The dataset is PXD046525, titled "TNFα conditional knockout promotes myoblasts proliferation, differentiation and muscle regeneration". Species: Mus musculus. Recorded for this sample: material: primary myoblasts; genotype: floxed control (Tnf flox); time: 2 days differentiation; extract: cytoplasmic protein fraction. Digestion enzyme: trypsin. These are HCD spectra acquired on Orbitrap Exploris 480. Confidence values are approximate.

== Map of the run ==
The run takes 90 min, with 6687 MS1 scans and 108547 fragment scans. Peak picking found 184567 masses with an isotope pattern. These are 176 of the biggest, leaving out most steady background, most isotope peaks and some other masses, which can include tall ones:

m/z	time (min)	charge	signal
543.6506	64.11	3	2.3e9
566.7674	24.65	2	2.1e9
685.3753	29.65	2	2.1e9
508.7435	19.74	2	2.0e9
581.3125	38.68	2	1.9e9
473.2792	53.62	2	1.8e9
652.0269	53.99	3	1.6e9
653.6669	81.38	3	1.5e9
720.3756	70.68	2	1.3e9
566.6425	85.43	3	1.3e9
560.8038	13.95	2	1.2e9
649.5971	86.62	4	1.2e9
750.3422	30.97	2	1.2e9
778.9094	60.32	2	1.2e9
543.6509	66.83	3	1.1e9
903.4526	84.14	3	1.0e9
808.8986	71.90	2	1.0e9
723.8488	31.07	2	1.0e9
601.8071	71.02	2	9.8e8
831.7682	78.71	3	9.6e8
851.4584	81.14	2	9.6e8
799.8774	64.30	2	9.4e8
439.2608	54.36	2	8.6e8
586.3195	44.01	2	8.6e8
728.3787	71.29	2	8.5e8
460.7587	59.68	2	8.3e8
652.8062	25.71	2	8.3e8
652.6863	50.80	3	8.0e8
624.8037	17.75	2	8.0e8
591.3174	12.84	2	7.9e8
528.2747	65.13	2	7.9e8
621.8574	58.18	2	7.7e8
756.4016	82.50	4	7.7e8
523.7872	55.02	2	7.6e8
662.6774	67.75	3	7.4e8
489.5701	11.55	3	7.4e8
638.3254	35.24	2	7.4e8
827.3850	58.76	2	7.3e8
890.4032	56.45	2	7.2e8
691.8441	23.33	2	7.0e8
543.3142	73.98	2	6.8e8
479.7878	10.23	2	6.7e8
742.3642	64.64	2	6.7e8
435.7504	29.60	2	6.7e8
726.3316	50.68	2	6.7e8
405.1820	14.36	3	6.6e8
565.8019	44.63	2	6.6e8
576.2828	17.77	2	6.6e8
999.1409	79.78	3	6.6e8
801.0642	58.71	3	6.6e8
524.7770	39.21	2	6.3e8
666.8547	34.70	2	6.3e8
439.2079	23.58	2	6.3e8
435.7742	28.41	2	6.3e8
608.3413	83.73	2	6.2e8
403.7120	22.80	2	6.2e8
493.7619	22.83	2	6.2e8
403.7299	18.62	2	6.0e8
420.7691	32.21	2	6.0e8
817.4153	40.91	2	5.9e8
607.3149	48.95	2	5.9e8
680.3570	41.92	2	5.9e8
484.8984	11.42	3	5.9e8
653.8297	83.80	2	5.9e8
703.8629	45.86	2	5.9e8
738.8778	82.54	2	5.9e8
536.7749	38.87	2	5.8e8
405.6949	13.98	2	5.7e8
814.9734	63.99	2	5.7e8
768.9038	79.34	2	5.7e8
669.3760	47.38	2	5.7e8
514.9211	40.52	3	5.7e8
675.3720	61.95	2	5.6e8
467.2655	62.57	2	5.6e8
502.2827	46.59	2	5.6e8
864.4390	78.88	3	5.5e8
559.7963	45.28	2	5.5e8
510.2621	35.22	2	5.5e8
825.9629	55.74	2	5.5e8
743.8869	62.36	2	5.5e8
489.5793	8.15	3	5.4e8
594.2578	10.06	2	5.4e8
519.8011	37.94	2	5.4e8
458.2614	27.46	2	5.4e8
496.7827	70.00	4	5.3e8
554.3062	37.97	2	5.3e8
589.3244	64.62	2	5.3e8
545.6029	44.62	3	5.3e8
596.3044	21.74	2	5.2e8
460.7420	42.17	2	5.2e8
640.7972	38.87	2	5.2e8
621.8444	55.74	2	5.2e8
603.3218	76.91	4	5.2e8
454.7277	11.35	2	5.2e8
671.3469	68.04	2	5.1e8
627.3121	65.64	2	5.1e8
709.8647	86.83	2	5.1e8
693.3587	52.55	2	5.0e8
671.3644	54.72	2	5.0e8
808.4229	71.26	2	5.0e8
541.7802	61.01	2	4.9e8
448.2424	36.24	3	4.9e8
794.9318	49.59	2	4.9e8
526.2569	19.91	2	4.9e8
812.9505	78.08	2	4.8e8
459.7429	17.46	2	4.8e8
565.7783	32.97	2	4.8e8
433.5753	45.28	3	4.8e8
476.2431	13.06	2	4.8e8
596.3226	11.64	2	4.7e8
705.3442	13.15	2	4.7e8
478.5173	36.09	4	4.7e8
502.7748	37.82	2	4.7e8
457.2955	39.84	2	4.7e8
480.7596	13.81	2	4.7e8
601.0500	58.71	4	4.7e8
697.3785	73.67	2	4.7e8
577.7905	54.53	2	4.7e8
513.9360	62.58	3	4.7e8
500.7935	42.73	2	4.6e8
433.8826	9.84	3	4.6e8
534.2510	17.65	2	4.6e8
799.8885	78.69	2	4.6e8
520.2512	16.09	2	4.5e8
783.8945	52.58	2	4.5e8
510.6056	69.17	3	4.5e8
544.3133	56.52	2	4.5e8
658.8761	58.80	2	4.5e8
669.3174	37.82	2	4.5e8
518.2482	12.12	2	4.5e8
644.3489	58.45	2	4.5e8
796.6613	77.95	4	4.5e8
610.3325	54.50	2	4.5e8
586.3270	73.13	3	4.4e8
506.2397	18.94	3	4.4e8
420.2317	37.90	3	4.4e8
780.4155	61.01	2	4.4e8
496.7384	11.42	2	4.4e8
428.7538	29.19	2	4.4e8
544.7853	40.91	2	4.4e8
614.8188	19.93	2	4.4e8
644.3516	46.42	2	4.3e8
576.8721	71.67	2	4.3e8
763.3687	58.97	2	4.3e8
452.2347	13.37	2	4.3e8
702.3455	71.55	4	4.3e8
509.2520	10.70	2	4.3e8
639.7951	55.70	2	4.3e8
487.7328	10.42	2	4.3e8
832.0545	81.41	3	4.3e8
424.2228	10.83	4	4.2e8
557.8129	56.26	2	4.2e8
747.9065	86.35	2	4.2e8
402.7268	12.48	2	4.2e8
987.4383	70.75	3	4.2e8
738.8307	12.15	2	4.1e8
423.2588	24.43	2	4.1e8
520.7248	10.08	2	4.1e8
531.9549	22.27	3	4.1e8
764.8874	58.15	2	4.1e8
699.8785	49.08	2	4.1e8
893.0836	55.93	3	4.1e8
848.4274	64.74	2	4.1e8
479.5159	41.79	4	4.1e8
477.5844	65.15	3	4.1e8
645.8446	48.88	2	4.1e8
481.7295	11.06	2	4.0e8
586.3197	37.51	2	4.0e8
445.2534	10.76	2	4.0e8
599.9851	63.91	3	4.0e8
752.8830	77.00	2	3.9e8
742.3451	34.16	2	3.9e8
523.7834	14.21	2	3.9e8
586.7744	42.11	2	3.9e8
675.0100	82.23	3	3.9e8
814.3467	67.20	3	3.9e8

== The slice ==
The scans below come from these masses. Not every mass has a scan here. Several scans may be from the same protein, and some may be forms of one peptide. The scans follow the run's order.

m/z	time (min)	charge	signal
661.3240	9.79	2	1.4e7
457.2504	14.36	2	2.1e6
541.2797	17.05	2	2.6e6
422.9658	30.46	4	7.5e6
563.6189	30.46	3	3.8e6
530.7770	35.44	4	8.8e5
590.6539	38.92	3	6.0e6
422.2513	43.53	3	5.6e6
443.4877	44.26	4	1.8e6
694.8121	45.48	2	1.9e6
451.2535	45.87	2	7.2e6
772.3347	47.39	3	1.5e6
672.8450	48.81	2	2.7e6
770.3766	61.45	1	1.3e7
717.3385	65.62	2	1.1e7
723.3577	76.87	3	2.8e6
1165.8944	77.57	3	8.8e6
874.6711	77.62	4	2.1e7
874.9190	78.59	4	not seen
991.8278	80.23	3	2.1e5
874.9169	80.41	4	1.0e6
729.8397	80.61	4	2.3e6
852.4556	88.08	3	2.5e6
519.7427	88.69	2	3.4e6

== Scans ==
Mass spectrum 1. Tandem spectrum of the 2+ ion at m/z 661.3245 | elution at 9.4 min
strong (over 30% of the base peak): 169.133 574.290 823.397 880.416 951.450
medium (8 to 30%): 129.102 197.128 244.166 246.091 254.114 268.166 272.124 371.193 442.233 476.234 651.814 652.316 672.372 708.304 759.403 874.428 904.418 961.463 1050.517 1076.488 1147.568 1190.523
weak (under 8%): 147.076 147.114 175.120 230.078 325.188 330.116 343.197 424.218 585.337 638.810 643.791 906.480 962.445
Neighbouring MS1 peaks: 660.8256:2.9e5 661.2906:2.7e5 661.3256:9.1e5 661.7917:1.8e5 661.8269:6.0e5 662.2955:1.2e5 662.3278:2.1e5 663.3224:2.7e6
Annotation: {"y1-H2O": 129.102, "a2": 147.076, "y1": 147.114, "internal-PV-CO": 169.133, "internal-PV": 197.128, "y2": 244.166, "b3-H2O": 254.114, "internal-PVA": 268.166, "b3": 272.124, "internal-PVAG": 325.188, "a4": 343.197, "b4": 371.193, "b5-H2O": 424.218, "b5": 442.233, "y9(2+)": 476.234, "y11(2+)": 574.290, "precursor-H2O(2+)": 652.316, "y7": 823.397, "y8": 880.416, "y9": 951.450, "y10": 1050.517, "y11": 1147.568}
Best hit: SSPVAGPESEHPK 0.99
From: E3 ubiquitin-protein ligase CBL (Cbl, P22682)

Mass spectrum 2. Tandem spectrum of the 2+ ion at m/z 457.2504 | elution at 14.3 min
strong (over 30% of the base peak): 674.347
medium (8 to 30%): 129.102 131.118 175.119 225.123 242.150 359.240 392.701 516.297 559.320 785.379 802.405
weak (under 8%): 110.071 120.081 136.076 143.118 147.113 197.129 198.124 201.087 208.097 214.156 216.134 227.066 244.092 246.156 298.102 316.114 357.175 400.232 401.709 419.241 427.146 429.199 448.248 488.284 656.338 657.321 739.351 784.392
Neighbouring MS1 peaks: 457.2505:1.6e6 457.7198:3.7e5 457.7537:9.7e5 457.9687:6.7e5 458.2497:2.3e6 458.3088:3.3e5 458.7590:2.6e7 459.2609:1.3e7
Annotation: {"y1": 175.119, "y3": 419.241, "precursor-H2O(2+)": 448.248, "y4": 516.297}
Best hit: (-17.03)-QASKPMIR 0.90
From: Protein O-glucosyltransferase 3 (Poglut3, G5E897)

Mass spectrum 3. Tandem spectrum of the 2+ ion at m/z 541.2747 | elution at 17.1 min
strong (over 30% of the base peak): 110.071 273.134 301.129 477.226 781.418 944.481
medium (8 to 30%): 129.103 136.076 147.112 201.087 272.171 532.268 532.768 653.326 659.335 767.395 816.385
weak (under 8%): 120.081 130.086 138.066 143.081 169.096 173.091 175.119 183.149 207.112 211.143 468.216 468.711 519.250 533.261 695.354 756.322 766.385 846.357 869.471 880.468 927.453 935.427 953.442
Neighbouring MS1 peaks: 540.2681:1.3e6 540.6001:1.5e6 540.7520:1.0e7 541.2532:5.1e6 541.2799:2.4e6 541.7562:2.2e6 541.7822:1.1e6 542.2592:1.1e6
Annotation: none
Best hit: no peptide assigned

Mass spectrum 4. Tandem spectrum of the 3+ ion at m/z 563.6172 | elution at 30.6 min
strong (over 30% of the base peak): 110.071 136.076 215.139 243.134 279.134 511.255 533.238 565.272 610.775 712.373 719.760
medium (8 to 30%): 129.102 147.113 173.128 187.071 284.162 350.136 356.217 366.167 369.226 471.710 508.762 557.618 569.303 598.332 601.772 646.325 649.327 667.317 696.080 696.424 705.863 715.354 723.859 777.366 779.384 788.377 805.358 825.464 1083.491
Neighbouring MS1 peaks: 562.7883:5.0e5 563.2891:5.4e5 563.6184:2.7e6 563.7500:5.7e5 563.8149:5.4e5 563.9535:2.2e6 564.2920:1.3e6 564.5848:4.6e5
Annotation: {"imm(H)": 110.071, "imm(Y)": 136.076, "a2": 215.139, "b2": 243.134, "y2": 279.134, "b3": 356.217, "y3": 366.167, "b9(2+)": 508.762, "y10-H2O(2+)": 533.238, "precursor-H2O(3+)": 557.618, "y11-H2O(2+)": 601.772, "y11(2+)": 610.775, "y12(2+)": 667.317, "b13(2+)": 705.863, "y13(2+)": 723.859, "y14-H2O(2+)": 779.384, "y14(2+)": 788.377, "y10": 1083.491}
Best hit: IEILHGSEHVAHSPY 0.99
From: Protein O-glucosyltransferase 3 (Poglut3, G5E897)

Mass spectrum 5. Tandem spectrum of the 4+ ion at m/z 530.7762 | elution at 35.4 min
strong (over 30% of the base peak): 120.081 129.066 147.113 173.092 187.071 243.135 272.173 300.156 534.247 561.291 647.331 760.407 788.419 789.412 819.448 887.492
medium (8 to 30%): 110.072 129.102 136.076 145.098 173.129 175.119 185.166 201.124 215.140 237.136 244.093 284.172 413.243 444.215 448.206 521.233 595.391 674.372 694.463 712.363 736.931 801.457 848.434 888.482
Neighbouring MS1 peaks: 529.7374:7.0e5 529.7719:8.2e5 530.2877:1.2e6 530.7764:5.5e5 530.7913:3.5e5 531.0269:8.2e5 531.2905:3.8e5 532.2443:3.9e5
Annotation: {"imm(H)": 110.072, "b2": 129.066, "y1-H2O": 129.102, "y1": 147.113, "y2": 284.172, "y5": 595.391, "y6": 694.463, "y14(2+)": 736.931, "y15(2+)": 801.457}
Best hit: GAGDAM(+15.99)EN(+0.98)GKPGPVQVVLVHK 0.75; or other 0.25
From: Atlastin-3 (Atl3, Q91YH5), if the peptide is right

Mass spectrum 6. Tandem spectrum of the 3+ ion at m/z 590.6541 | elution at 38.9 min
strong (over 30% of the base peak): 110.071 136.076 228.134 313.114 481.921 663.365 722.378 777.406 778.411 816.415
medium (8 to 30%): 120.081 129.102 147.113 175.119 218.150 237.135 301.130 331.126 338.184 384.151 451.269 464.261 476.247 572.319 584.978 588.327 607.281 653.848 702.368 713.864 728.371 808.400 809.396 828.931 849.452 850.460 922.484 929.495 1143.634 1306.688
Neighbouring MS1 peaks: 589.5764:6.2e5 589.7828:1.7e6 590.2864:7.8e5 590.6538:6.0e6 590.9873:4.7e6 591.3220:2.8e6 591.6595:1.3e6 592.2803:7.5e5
Annotation: {"imm(H)": 110.071, "imm(Y)": 136.076, "y1": 175.119, "b3": 228.134, "internal-VH": 237.135, "internal-HY": 301.130, "y2": 338.184, "y3": 451.269, "b5": 464.261, "y9(2+)": 572.319, "precursor-NH3(3+)": 584.978, "y4": 588.327, "y10(2+)": 653.848, "y5": 702.368, "y11-NH3(2+)": 713.864, "y11(2+)": 722.378, "b7": 728.371, "y6": 816.415, "y7": 929.495, "y9": 1143.634, "y10": 1306.688}
Best hit: GAVVHYTILNNHIYR 0.99
From: Protein O-glucosyltransferase 3 (Poglut3, G5E897)

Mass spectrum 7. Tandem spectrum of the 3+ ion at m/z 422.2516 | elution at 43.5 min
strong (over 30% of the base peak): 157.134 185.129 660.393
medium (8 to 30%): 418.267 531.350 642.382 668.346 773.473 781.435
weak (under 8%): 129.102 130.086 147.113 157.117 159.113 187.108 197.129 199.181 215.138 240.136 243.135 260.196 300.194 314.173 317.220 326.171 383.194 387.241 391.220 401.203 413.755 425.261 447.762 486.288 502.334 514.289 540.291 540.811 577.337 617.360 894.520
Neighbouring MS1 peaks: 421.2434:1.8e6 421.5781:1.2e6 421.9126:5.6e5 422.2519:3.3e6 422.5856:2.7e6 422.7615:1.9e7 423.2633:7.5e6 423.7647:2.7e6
Annotation: {"a2": 157.134, "b2": 185.129, "internal-SVL": 300.194, "y6(2+)": 391.220, "y3": 425.261, "y7(2+)": 447.762, "y4": 540.291, "y9(2+)": 540.811, "y5": 668.346, "y6": 781.435, "y7": 894.520}
Best hit: LASVLLQDHIR 0.99
From: Atlastin-3 (Atl3, Q91YH5)

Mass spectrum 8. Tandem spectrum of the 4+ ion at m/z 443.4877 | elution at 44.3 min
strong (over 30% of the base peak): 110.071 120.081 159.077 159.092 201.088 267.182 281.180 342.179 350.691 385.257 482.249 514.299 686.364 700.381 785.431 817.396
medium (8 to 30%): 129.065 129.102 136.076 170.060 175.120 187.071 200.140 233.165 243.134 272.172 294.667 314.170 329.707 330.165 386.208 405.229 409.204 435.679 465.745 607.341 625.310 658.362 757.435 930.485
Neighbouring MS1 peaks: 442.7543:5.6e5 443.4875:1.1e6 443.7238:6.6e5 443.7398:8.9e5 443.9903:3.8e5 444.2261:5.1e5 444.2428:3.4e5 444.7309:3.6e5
Relative to scan 6, the neutral mass is about 0.98 Da heavier. The peaks in common include scan 6's y1. Moved by the same mass: that scan's y6 to 817.396, y7 to 930.485.
Annotation: {"imm(H)": 110.071, "b2": 129.065, "imm(Y)": 136.076, "y1": 175.120, "a3": 200.140, "y4(2+)": 294.667, "b6(2+)": 314.170, "y6(2+)": 409.204, "y7(2+)": 465.745, "y11(3+)": 482.249, "y6": 817.396, "y7": 930.485}
Best hit: GAVVHYTILN(+0.98)NHIYR 0.60; or GAVVHYTILNN(+0.98)HIYR 0.35
The doubt is over which residue is modified.
From: Protein O-glucosyltransferase 3 (Poglut3, G5E897)

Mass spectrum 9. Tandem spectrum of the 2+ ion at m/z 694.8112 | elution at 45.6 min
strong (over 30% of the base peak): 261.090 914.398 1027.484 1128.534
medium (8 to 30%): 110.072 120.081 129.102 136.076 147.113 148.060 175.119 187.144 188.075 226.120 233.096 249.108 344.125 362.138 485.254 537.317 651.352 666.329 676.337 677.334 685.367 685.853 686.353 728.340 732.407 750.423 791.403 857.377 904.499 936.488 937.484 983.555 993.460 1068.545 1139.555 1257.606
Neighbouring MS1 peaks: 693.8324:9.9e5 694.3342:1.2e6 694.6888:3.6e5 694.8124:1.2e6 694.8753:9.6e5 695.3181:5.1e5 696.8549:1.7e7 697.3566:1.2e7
Annotation: {"imm(F)": 120.081, "imm(Y)": 136.076, "y1": 175.119, "a2": 233.096, "b2": 261.090, "b3-H2O": 344.125, "b3": 362.138, "y3": 485.254, "y5": 728.340, "y6": 857.377, "y7": 914.398, "y8": 1027.484, "y9": 1128.534}
Best hit: METLGENEYFR 0.99
From: E3 ubiquitin-protein ligase CBL (Cbl, P22682)

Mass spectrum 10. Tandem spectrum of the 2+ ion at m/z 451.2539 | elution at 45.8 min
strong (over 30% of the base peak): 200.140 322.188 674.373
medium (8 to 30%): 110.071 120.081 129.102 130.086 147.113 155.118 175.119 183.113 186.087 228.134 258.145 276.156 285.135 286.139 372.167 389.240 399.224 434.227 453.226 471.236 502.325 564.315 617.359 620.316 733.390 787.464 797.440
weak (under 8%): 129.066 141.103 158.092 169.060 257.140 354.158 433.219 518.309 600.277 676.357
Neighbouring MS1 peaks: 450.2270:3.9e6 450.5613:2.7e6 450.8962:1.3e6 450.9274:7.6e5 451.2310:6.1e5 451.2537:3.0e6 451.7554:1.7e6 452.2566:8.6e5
Annotation: {"y1-H2O": 129.102, "y1-NH3": 130.086, "y1": 147.113, "a2": 200.140, "b2": 228.134, "y2-H2O": 258.145, "y2": 276.156, "internal-LGD": 286.139, "y3": 389.240, "internal-LGDL": 399.224, "y4": 502.325, "y6": 674.373, "y7": 787.464}
Best hit: NLGDLLEK 0.99
From: Protein O-glucosyltransferase 3 (Poglut3, G5E897)
Likely co-fragmented peptide: HFSVEGQLEFR/3 at m/z 450.23, with y1 175.119, b2 285.135, y2 322.188, b3 372.167, b4 471.236, y4 564.315, b5 600.277

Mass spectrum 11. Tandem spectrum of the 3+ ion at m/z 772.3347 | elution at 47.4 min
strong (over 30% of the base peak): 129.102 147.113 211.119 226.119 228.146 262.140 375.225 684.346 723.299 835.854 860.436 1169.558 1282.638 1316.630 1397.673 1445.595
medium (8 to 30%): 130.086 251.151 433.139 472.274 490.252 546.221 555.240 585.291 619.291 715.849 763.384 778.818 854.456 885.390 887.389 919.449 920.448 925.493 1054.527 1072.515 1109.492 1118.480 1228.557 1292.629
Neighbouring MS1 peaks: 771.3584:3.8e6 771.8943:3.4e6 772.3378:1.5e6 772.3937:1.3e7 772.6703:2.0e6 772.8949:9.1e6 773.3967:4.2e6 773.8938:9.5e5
Annotation: {"b4": 433.139, "b5": 546.221, "y12(2+)": 723.299, "y13-NH3(2+)": 778.818, "y14(2+)": 835.854, "y15(2+)": 885.390, "y9": 1118.480, "y12": 1445.595}
Best hit: DGMELVPQPDDGTSIC(+57.02)QC(+57.02)HR 0.90
From: Protein O-glucosyltransferase 3 (Poglut3, G5E897)
Likely co-fragmented peptide: ARPFPDGLAEDIDK/2 at m/z 772.39, with y1 147.113, b2 228.146, y2 262.140, y3 375.225, y4 490.252, y5 619.291, b6 684.346, b8 854.456, y8 860.436, b9 925.493, b10 1054.527, y10 1072.515, b11 1169.558, b12 1282.638, y12 1316.630, b13 1397.673

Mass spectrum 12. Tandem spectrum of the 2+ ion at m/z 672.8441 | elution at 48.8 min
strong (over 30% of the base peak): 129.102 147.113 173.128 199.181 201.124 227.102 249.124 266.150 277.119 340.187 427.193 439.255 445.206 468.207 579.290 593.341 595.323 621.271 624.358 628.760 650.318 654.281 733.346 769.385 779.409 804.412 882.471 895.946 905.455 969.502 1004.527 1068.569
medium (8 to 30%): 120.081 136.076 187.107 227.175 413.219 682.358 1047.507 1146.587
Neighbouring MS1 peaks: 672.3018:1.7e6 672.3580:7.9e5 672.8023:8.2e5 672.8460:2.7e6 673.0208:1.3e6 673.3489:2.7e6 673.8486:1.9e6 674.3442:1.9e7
Annotation: {"imm(F)": 120.081, "a2": 249.124, "b2": 277.119, "b4-H2O": 445.206, "y6": 595.323, "y7": 682.358, "y8": 769.385, "y9": 882.471, "y10": 969.502, "y11": 1068.569}
Best hit: EFVSISSPAHVAT 0.99
From: E3 ubiquitin-protein ligase CBL (Cbl, P22682)

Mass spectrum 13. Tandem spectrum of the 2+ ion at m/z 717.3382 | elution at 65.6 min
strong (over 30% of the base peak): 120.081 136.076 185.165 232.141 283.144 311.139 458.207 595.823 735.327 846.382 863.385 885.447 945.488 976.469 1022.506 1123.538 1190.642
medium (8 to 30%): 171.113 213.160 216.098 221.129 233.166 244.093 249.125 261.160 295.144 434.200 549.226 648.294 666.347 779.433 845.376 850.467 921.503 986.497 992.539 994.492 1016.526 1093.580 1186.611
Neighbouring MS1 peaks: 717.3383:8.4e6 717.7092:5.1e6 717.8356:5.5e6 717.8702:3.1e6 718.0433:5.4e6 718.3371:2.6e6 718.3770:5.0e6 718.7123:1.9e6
Annotation: {"imm(F)": 120.081, "imm(Y)": 136.076, "internal-QS": 216.098, "y2": 232.141, "internal-FL-CO": 233.166, "internal-FL": 261.160, "a2": 283.144, "internal-FF": 295.144, "b2": 311.139, "y4": 434.200, "b3": 458.207, "y5": 549.226, "y6": 648.294, "y7": 735.327, "y8-H2O": 845.376, "y8": 863.385, "b7": 885.447, "y9": 976.469, "y10": 1123.538}
Best hit: YFFLQSVDSDGR 0.99
From: Protein O-glucosyltransferase 3 (Poglut3, G5E897)

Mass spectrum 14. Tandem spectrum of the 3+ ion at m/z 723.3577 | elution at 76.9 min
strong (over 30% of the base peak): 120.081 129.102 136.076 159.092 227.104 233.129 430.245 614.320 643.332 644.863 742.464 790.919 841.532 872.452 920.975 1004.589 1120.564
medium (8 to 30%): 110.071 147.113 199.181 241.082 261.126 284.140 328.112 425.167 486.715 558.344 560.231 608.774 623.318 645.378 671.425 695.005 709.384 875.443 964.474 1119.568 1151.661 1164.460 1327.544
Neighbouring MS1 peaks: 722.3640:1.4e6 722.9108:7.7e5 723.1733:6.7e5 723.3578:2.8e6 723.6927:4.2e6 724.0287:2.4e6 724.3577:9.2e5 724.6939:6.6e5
Annotation: {"imm(H)": 110.071, "imm(F)": 120.081, "y1-H2O": 129.102, "imm(Y)": 136.076, "y1": 147.113, "imm(W)": 159.092, "b2": 241.082, "internal-PW": 284.140, "b3": 328.112, "b4": 425.167, "y3": 430.245, "y4": 558.344, "y14(3+)": 614.320, "y15(3+)": 643.332, "y10(2+)": 644.863, "y5": 671.425, "y11(2+)": 709.384, "y6": 742.464, "y12(2+)": 790.919, "y7": 841.532, "y13(2+)": 872.452, "y14(2+)": 920.975, "y8": 1004.589, "y9": 1151.661, "b9": 1164.460, "b10": 1327.544}
Best hit: (-17.03)-QESPYYEHFYVALKPWK 0.99
From: Protein O-glucosyltransferase 3 (Poglut3, G5E897)

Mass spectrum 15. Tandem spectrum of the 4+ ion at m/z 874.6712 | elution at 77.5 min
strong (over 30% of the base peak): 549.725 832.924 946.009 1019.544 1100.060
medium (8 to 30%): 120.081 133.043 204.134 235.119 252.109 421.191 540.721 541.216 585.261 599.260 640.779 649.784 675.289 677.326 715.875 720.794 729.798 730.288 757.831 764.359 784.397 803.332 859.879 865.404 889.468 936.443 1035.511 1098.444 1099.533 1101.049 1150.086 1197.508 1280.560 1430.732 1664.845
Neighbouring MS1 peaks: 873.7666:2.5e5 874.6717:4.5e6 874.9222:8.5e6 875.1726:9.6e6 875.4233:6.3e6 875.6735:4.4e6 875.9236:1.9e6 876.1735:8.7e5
Annotation: {"imm(F)": 120.081, "imm(C(cam))": 133.043, "y2": 204.134, "internal-PH": 235.119, "b2": 252.109, "internal-C(+57.02)FL": 421.191, "b9-H2O(2+)": 540.721, "b9-NH3(2+)": 541.216, "b9(2+)": 549.725, "b10(2+)": 599.260, "b11-H2O(2+)": 640.779, "b11(2+)": 649.784, "y6": 677.326, "y14(2+)": 715.875, "b12-H2O(2+)": 720.794, "b12(2+)": 729.798, "y7": 764.359, "y15(2+)": 784.397, "b13(2+)": 803.332, "y16(2+)": 832.924, "b14(2+)": 859.879, "y8": 865.404, "y17(2+)": 889.468, "y9": 936.443, "y18(2+)": 946.009, "y19(2+)": 1019.544, "y10": 1035.511, "b9": 1098.444, "y21(2+)": 1150.086, "b10": 1197.508, "b11-H2O": 1280.560, "y14": 1430.732, "y16": 1664.845}
Best hit: NHIHSC(+57.02)FSDVTC(+57.02)FLLPHPGLQVATSPNFDGK 0.99
From: Atlastin-3 (Atl3, Q91YH5)

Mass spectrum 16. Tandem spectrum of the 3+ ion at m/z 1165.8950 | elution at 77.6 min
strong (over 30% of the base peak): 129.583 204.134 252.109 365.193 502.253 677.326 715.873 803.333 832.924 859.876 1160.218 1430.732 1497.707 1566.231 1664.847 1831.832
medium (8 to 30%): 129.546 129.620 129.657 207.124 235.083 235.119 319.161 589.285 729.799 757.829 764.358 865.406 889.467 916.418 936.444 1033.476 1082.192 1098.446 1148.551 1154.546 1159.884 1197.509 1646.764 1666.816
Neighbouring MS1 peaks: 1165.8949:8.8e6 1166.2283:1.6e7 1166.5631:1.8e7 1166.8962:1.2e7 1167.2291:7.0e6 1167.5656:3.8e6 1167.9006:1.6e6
The same neutral mass as scan 15, in a different charge state and at about the same time. Shared peaks include that scan's y7, y8, y9, y14, y14(2+), y16, y16(2+) and y17(2+).
Annotation: {"y2": 204.134, "internal-PH-CO": 207.124, "b2-NH3": 235.083, "internal-PH": 235.119, "b2": 252.109, "y3": 319.161, "b3": 365.193, "b4": 502.253, "b5": 589.285, "y6": 677.326, "y14(2+)": 715.873, "b12(2+)": 729.799, "y7": 764.358, "b13(2+)": 803.333, "y16(2+)": 832.924, "b14(2+)": 859.876, "y8": 865.406, "y17(2+)": 889.467, "b15(2+)": 916.418, "y9": 936.444, "b17(2+)": 1033.476, "y29(3+)": 1082.192, "b9": 1098.446, "precursor-H2O(3+)": 1159.884, "precursor-NH3(3+)": 1160.218, "b10": 1197.509, "y14": 1430.732, "y27(2+)": 1497.707, "y28(2+)": 1566.231, "b29(2+)": 1646.764, "y16": 1664.847, "b15": 1831.832}
Best hit: NHIHSC(+57.02)FSDVTC(+57.02)FLLPHPGLQVATSPNFDGK 0.99
From: Atlastin-3 (Atl3, Q91YH5)

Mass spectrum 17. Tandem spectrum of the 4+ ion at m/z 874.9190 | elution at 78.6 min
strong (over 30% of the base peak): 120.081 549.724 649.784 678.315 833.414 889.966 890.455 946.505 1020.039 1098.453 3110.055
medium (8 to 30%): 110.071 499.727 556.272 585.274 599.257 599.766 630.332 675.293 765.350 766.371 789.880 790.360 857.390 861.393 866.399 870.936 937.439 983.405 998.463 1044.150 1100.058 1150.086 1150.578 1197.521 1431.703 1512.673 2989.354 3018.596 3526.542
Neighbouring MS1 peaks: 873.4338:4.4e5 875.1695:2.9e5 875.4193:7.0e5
Compared with scan 16, the neutral mass is about 0.98 Da heavier. Recurring here: scan 16's b9 and b10. Shifted by that mass: scan 16's y6 to 678.315, y7 to 765.350, y8 to 866.399, y9 to 937.439, y14 to 1431.703.
Annotation: {"imm(H)": 110.071, "imm(F)": 120.081, "b9(2+)": 549.724, "b10(2+)": 599.257, "y12-H2O(2+)": 630.332, "b11(2+)": 649.784, "y6": 678.315, "y7": 765.350, "y16(2+)": 833.414, "y8": 866.399, "y17(2+)": 889.966, "y9": 937.439, "y18(2+)": 946.505, "b8": 983.405, "y19(2+)": 1020.039, "b9": 1098.453, "y20(2+)": 1100.058, "y21(2+)": 1150.578, "b10": 1197.521, "y14": 1431.703}
Best hit: NHIHSC(+57.02)FSDVTC(+57.02)FLLPHPGLQVATSPN(+0.98)FDGK 0.80; or other 0.20
From: Atlastin-3 (Atl3, Q91YH5), if the peptide is right

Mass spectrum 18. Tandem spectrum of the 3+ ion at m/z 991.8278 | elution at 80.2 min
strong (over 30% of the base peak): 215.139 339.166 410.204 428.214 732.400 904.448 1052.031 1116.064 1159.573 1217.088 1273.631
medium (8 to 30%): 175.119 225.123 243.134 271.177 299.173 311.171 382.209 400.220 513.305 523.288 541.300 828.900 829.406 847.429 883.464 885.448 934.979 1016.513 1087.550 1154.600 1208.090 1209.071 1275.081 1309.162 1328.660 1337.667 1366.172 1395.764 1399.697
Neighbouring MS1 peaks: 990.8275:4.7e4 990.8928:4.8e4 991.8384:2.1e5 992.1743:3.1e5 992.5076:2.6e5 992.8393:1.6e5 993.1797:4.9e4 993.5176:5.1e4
Annotation: {"y1": 175.119, "a2": 215.139, "b2-H2O": 225.123, "b2": 243.134, "internal-LGGA": 299.173, "b4-H2O": 339.166, "a5": 400.220, "b5-H2O": 410.204, "b5": 428.214, "a6": 513.305, "b6-H2O": 523.288, "b6": 541.300, "y7": 732.400, "y16(2+)": 828.900, "y16(2+) iso1": 829.406, "y8": 847.429, "y17(2+)": 885.448, "y9": 904.448, "y18(2+)": 934.979, "y19(2+)": 1016.513, "y20(2+)": 1052.031, "y21(2+)": 1087.550, "y22(2+)": 1116.064, "y11": 1154.600, "y23(2+)": 1159.573, "y24-H2O(2+)": 1208.090, "y24(2+)": 1217.088, "y25(2+)": 1273.631, "y26(2+)": 1309.162, "y13": 1328.660, "y27(2+)": 1337.667, "y28(2+)": 1366.172, "y14": 1399.697}
Best hit: ELGGAIDSGAAYVLEQASSHIGN(+0.98)STQAAVR 0.98
From: Atlastin-3 (Atl3, Q91YH5)

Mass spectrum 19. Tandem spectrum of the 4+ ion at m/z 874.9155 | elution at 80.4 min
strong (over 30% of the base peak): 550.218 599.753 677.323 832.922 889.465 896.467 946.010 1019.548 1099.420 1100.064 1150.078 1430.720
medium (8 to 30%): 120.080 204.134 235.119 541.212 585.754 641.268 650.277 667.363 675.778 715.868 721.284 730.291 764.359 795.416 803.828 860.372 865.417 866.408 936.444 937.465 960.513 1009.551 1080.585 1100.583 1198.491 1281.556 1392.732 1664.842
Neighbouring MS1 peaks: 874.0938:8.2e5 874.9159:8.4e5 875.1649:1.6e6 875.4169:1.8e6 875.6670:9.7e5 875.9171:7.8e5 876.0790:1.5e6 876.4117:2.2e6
Relative to scan 16, this peptide measures about 0.97 Da heavier. Shared peaks include that scan's y7, y8, y9, y14, y14(2+), y16, y16(2+) and y17(2+). Shifted by that mass, divided by the ion's charge: that scan's b9 to 1099.420, b10 to 1198.491, b12(2+) to 730.291, b13(2+) to 803.828, b14(2+) to 860.372.
Annotation: {"imm(F)": 120.080, "y2": 204.134, "internal-PH": 235.119, "b9-H2O(2+)": 541.212, "b9(2+)": 550.218, "b10(2+)": 599.753, "b11-H2O(2+)": 641.268, "b11(2+)": 650.277, "y6": 677.323, "y14(2+)": 715.868, "b12-H2O(2+)": 721.284, "b12(2+)": 730.291, "y7": 764.359, "b13(2+)": 803.828, "y16(2+)": 832.922, "b14(2+)": 860.372, "y8": 865.417, "y17(2+)": 889.465, "y9": 936.444, "y18(2+)": 946.010, "y19(2+)": 1019.548, "b9": 1099.420, "y21(2+)": 1150.078, "b10": 1198.491, "y14": 1430.720, "y16": 1664.842}
Best hit: N(+0.98)HIHSC(+57.02)FSDVTC(+57.02)FLLPHPGLQVATSPNFDGK 0.75; or other 0.25
From: Atlastin-3 (Atl3, Q91YH5), if the peptide is right

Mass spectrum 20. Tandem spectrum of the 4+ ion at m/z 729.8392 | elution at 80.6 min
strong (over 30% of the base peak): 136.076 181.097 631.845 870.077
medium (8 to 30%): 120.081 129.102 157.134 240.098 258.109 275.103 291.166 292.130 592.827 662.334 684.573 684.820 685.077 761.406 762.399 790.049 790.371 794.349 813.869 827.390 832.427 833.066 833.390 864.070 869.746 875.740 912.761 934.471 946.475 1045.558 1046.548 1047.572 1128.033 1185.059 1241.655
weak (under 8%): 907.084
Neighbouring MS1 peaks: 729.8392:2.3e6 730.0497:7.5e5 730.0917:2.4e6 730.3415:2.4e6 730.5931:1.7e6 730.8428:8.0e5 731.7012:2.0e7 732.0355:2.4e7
Annotation: {"imm(F)": 120.081, "y1-H2O": 129.102, "imm(Y)": 136.076, "b2-NH3": 275.103, "y3": 291.166, "b2": 292.130, "y19(3+)": 790.049, "y13(2+)": 813.869, "y20(3+)": 833.066, "y21(3+)": 875.740, "y15(2+)": 934.471, "y18(2+)": 1128.033}
Best hit: YQQELEEEIKELYENFC(+57.02)KHN(+0.98)GSK 0.70; or YQQELEEEIKELYEN(+0.98)FC(+57.02)KHNGSK 0.10; or other 0.20
The doubt is over which residue is modified.
From: Atlastin-3 (Atl3, Q91YH5), if the peptide is right

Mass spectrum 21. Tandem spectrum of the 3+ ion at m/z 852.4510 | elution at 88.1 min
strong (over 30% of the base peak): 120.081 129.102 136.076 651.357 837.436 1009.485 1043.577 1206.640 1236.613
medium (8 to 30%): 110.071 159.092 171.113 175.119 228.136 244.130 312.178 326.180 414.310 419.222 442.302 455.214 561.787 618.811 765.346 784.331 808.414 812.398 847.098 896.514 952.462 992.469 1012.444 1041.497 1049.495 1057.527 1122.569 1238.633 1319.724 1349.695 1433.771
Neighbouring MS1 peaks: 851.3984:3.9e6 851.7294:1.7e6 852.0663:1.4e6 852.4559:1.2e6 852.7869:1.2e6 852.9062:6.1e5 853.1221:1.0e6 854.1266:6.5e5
Annotation: {"imm(H)": 110.071, "imm(F)": 120.081, "imm(Y)": 136.076, "imm(W)": 159.092, "internal-LG": 171.113, "y1": 175.119, "internal-IN": 228.136, "y2": 312.178, "y5(2+)": 326.180, "a4": 414.310, "y6(2+)": 419.222, "b4": 442.302, "internal-PDLE": 455.214, "y9(2+)": 561.787, "y10(2+)": 618.811, "y5": 651.357, "internal-PDLEFY": 765.346, "y6": 837.436, "b8": 896.514, "y7": 952.462, "y8": 1009.485, "b9": 1043.577, "y17(2+)": 1057.527, "y9": 1122.569, "b10": 1206.640, "y10": 1236.613, "b11": 1319.724, "y11": 1349.695, "b12": 1433.771}
Best hit: KVTLPDLEFYINLGDWPLEHR 0.99
From: Protein O-glucosyltransferase 3 (Poglut3, G5E897)

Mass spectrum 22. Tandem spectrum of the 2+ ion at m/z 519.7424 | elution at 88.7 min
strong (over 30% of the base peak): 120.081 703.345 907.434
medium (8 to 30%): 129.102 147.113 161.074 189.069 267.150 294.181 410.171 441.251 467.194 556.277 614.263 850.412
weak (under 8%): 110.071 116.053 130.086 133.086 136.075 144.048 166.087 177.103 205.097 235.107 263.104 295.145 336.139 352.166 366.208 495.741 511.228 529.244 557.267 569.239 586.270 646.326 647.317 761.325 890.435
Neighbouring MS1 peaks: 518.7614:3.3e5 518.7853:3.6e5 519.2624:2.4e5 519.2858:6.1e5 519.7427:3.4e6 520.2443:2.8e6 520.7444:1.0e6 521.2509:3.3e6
Annotation: {"imm(F)": 120.081, "y1-H2O": 129.102, "y1-NH3": 130.086, "y1": 147.113, "a2": 161.074, "internal-GF-CO": 177.103, "b2": 189.069, "internal-GF": 205.097, "internal-FD-CO": 235.107, "internal-FD": 263.104, "internal-FF-CO": 267.150, "y2": 294.181, "internal-FF": 295.145, "b3": 336.139, "internal-GFF": 352.166, "internal-FFD": 410.171, "y3": 441.251, "internal-GFFD": 467.194, "precursor-NH3(2+)": 511.228, "y4": 556.277, "y5": 703.345, "y6": 850.412, "y7": 907.434}
Best hit: MGFFDFFK 0.99
From: Protein O-glucosyltransferase 3 (Poglut3, G5E897)

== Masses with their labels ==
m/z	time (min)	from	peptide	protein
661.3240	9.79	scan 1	SSPVAGPESEHPK	Cbl
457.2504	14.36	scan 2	(-17.03)-QASKPMIR	Poglut3
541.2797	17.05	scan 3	unknown	-
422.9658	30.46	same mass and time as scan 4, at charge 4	IEILHGSEHVAHSPY	Poglut3
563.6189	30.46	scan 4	IEILHGSEHVAHSPY	Poglut3
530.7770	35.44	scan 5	GAGDAM(+15.99)EN(+0.98)GKPGPVQVVLVHK (uncertain)	Atl3, if the peptide is right
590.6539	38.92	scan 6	GAVVHYTILNNHIYR	Poglut3
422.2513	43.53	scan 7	LASVLLQDHIR	Atl3
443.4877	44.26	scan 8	GAVVHYTILN(+0.98)NHIYR (site uncertain)	Poglut3
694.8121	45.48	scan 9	METLGENEYFR	Cbl
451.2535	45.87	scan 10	NLGDLLEK	Poglut3
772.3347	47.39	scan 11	DGMELVPQPDDGTSIC(+57.02)QC(+57.02)HR	Poglut3
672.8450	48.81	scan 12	EFVSISSPAHVAT	Cbl
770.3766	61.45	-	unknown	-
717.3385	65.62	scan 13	YFFLQSVDSDGR	Poglut3
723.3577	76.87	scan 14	(-17.03)-QESPYYEHFYVALKPWK	Poglut3
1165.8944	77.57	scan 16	NHIHSC(+57.02)FSDVTC(+57.02)FLLPHPGLQVATSPNFDGK	Atl3
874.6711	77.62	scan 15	NHIHSC(+57.02)FSDVTC(+57.02)FLLPHPGLQVATSPNFDGK	Atl3
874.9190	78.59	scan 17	NHIHSC(+57.02)FSDVTC(+57.02)FLLPHPGLQVATSPN(+0.98)FDGK (uncertain)	Atl3, if the peptide is right
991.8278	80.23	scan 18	ELGGAIDSGAAYVLEQASSHIGN(+0.98)STQAAVR	Atl3
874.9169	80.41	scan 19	N(+0.98)HIHSC(+57.02)FSDVTC(+57.02)FLLPHPGLQVATSPNFDGK (uncertain)	Atl3, if the peptide is right
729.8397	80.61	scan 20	YQQELEEEIKELYENFC(+57.02)KHN(+0.98)GSK (uncertain)	Atl3, if the peptide is right
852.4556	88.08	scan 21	KVTLPDLEFYINLGDWPLEHR	Poglut3
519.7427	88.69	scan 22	MGFFDFFK	Poglut3

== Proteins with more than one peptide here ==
- Scans 1, 9 and 12: 3 peptides of E3 ubiquitin-protein ligase CBL (Cbl, P22682). These scans cover residues 104-114, 649-661 and 901-913 of its 913 residues.
- Scans 2, 4, 6, 8, 10, 11, 13, 14, 21 and 22: 9 peptides of Protein O-glucosyltransferase 3 (Poglut3, G5E897). These scans cover residues 44-55, 111-125, 187-201, 224-244, 355-362, 391-407, 415-422 and 468-495 of its 503 residues.
- Scans 7, 15, 16 and 18: 3 peptides of Atlastin-3 (Atl3, Q91YH5). These scans cover residues 46-56, 251-281 and 498-527 of its 541 residues. Scans 5, 17, 19 and 20 may belong here too.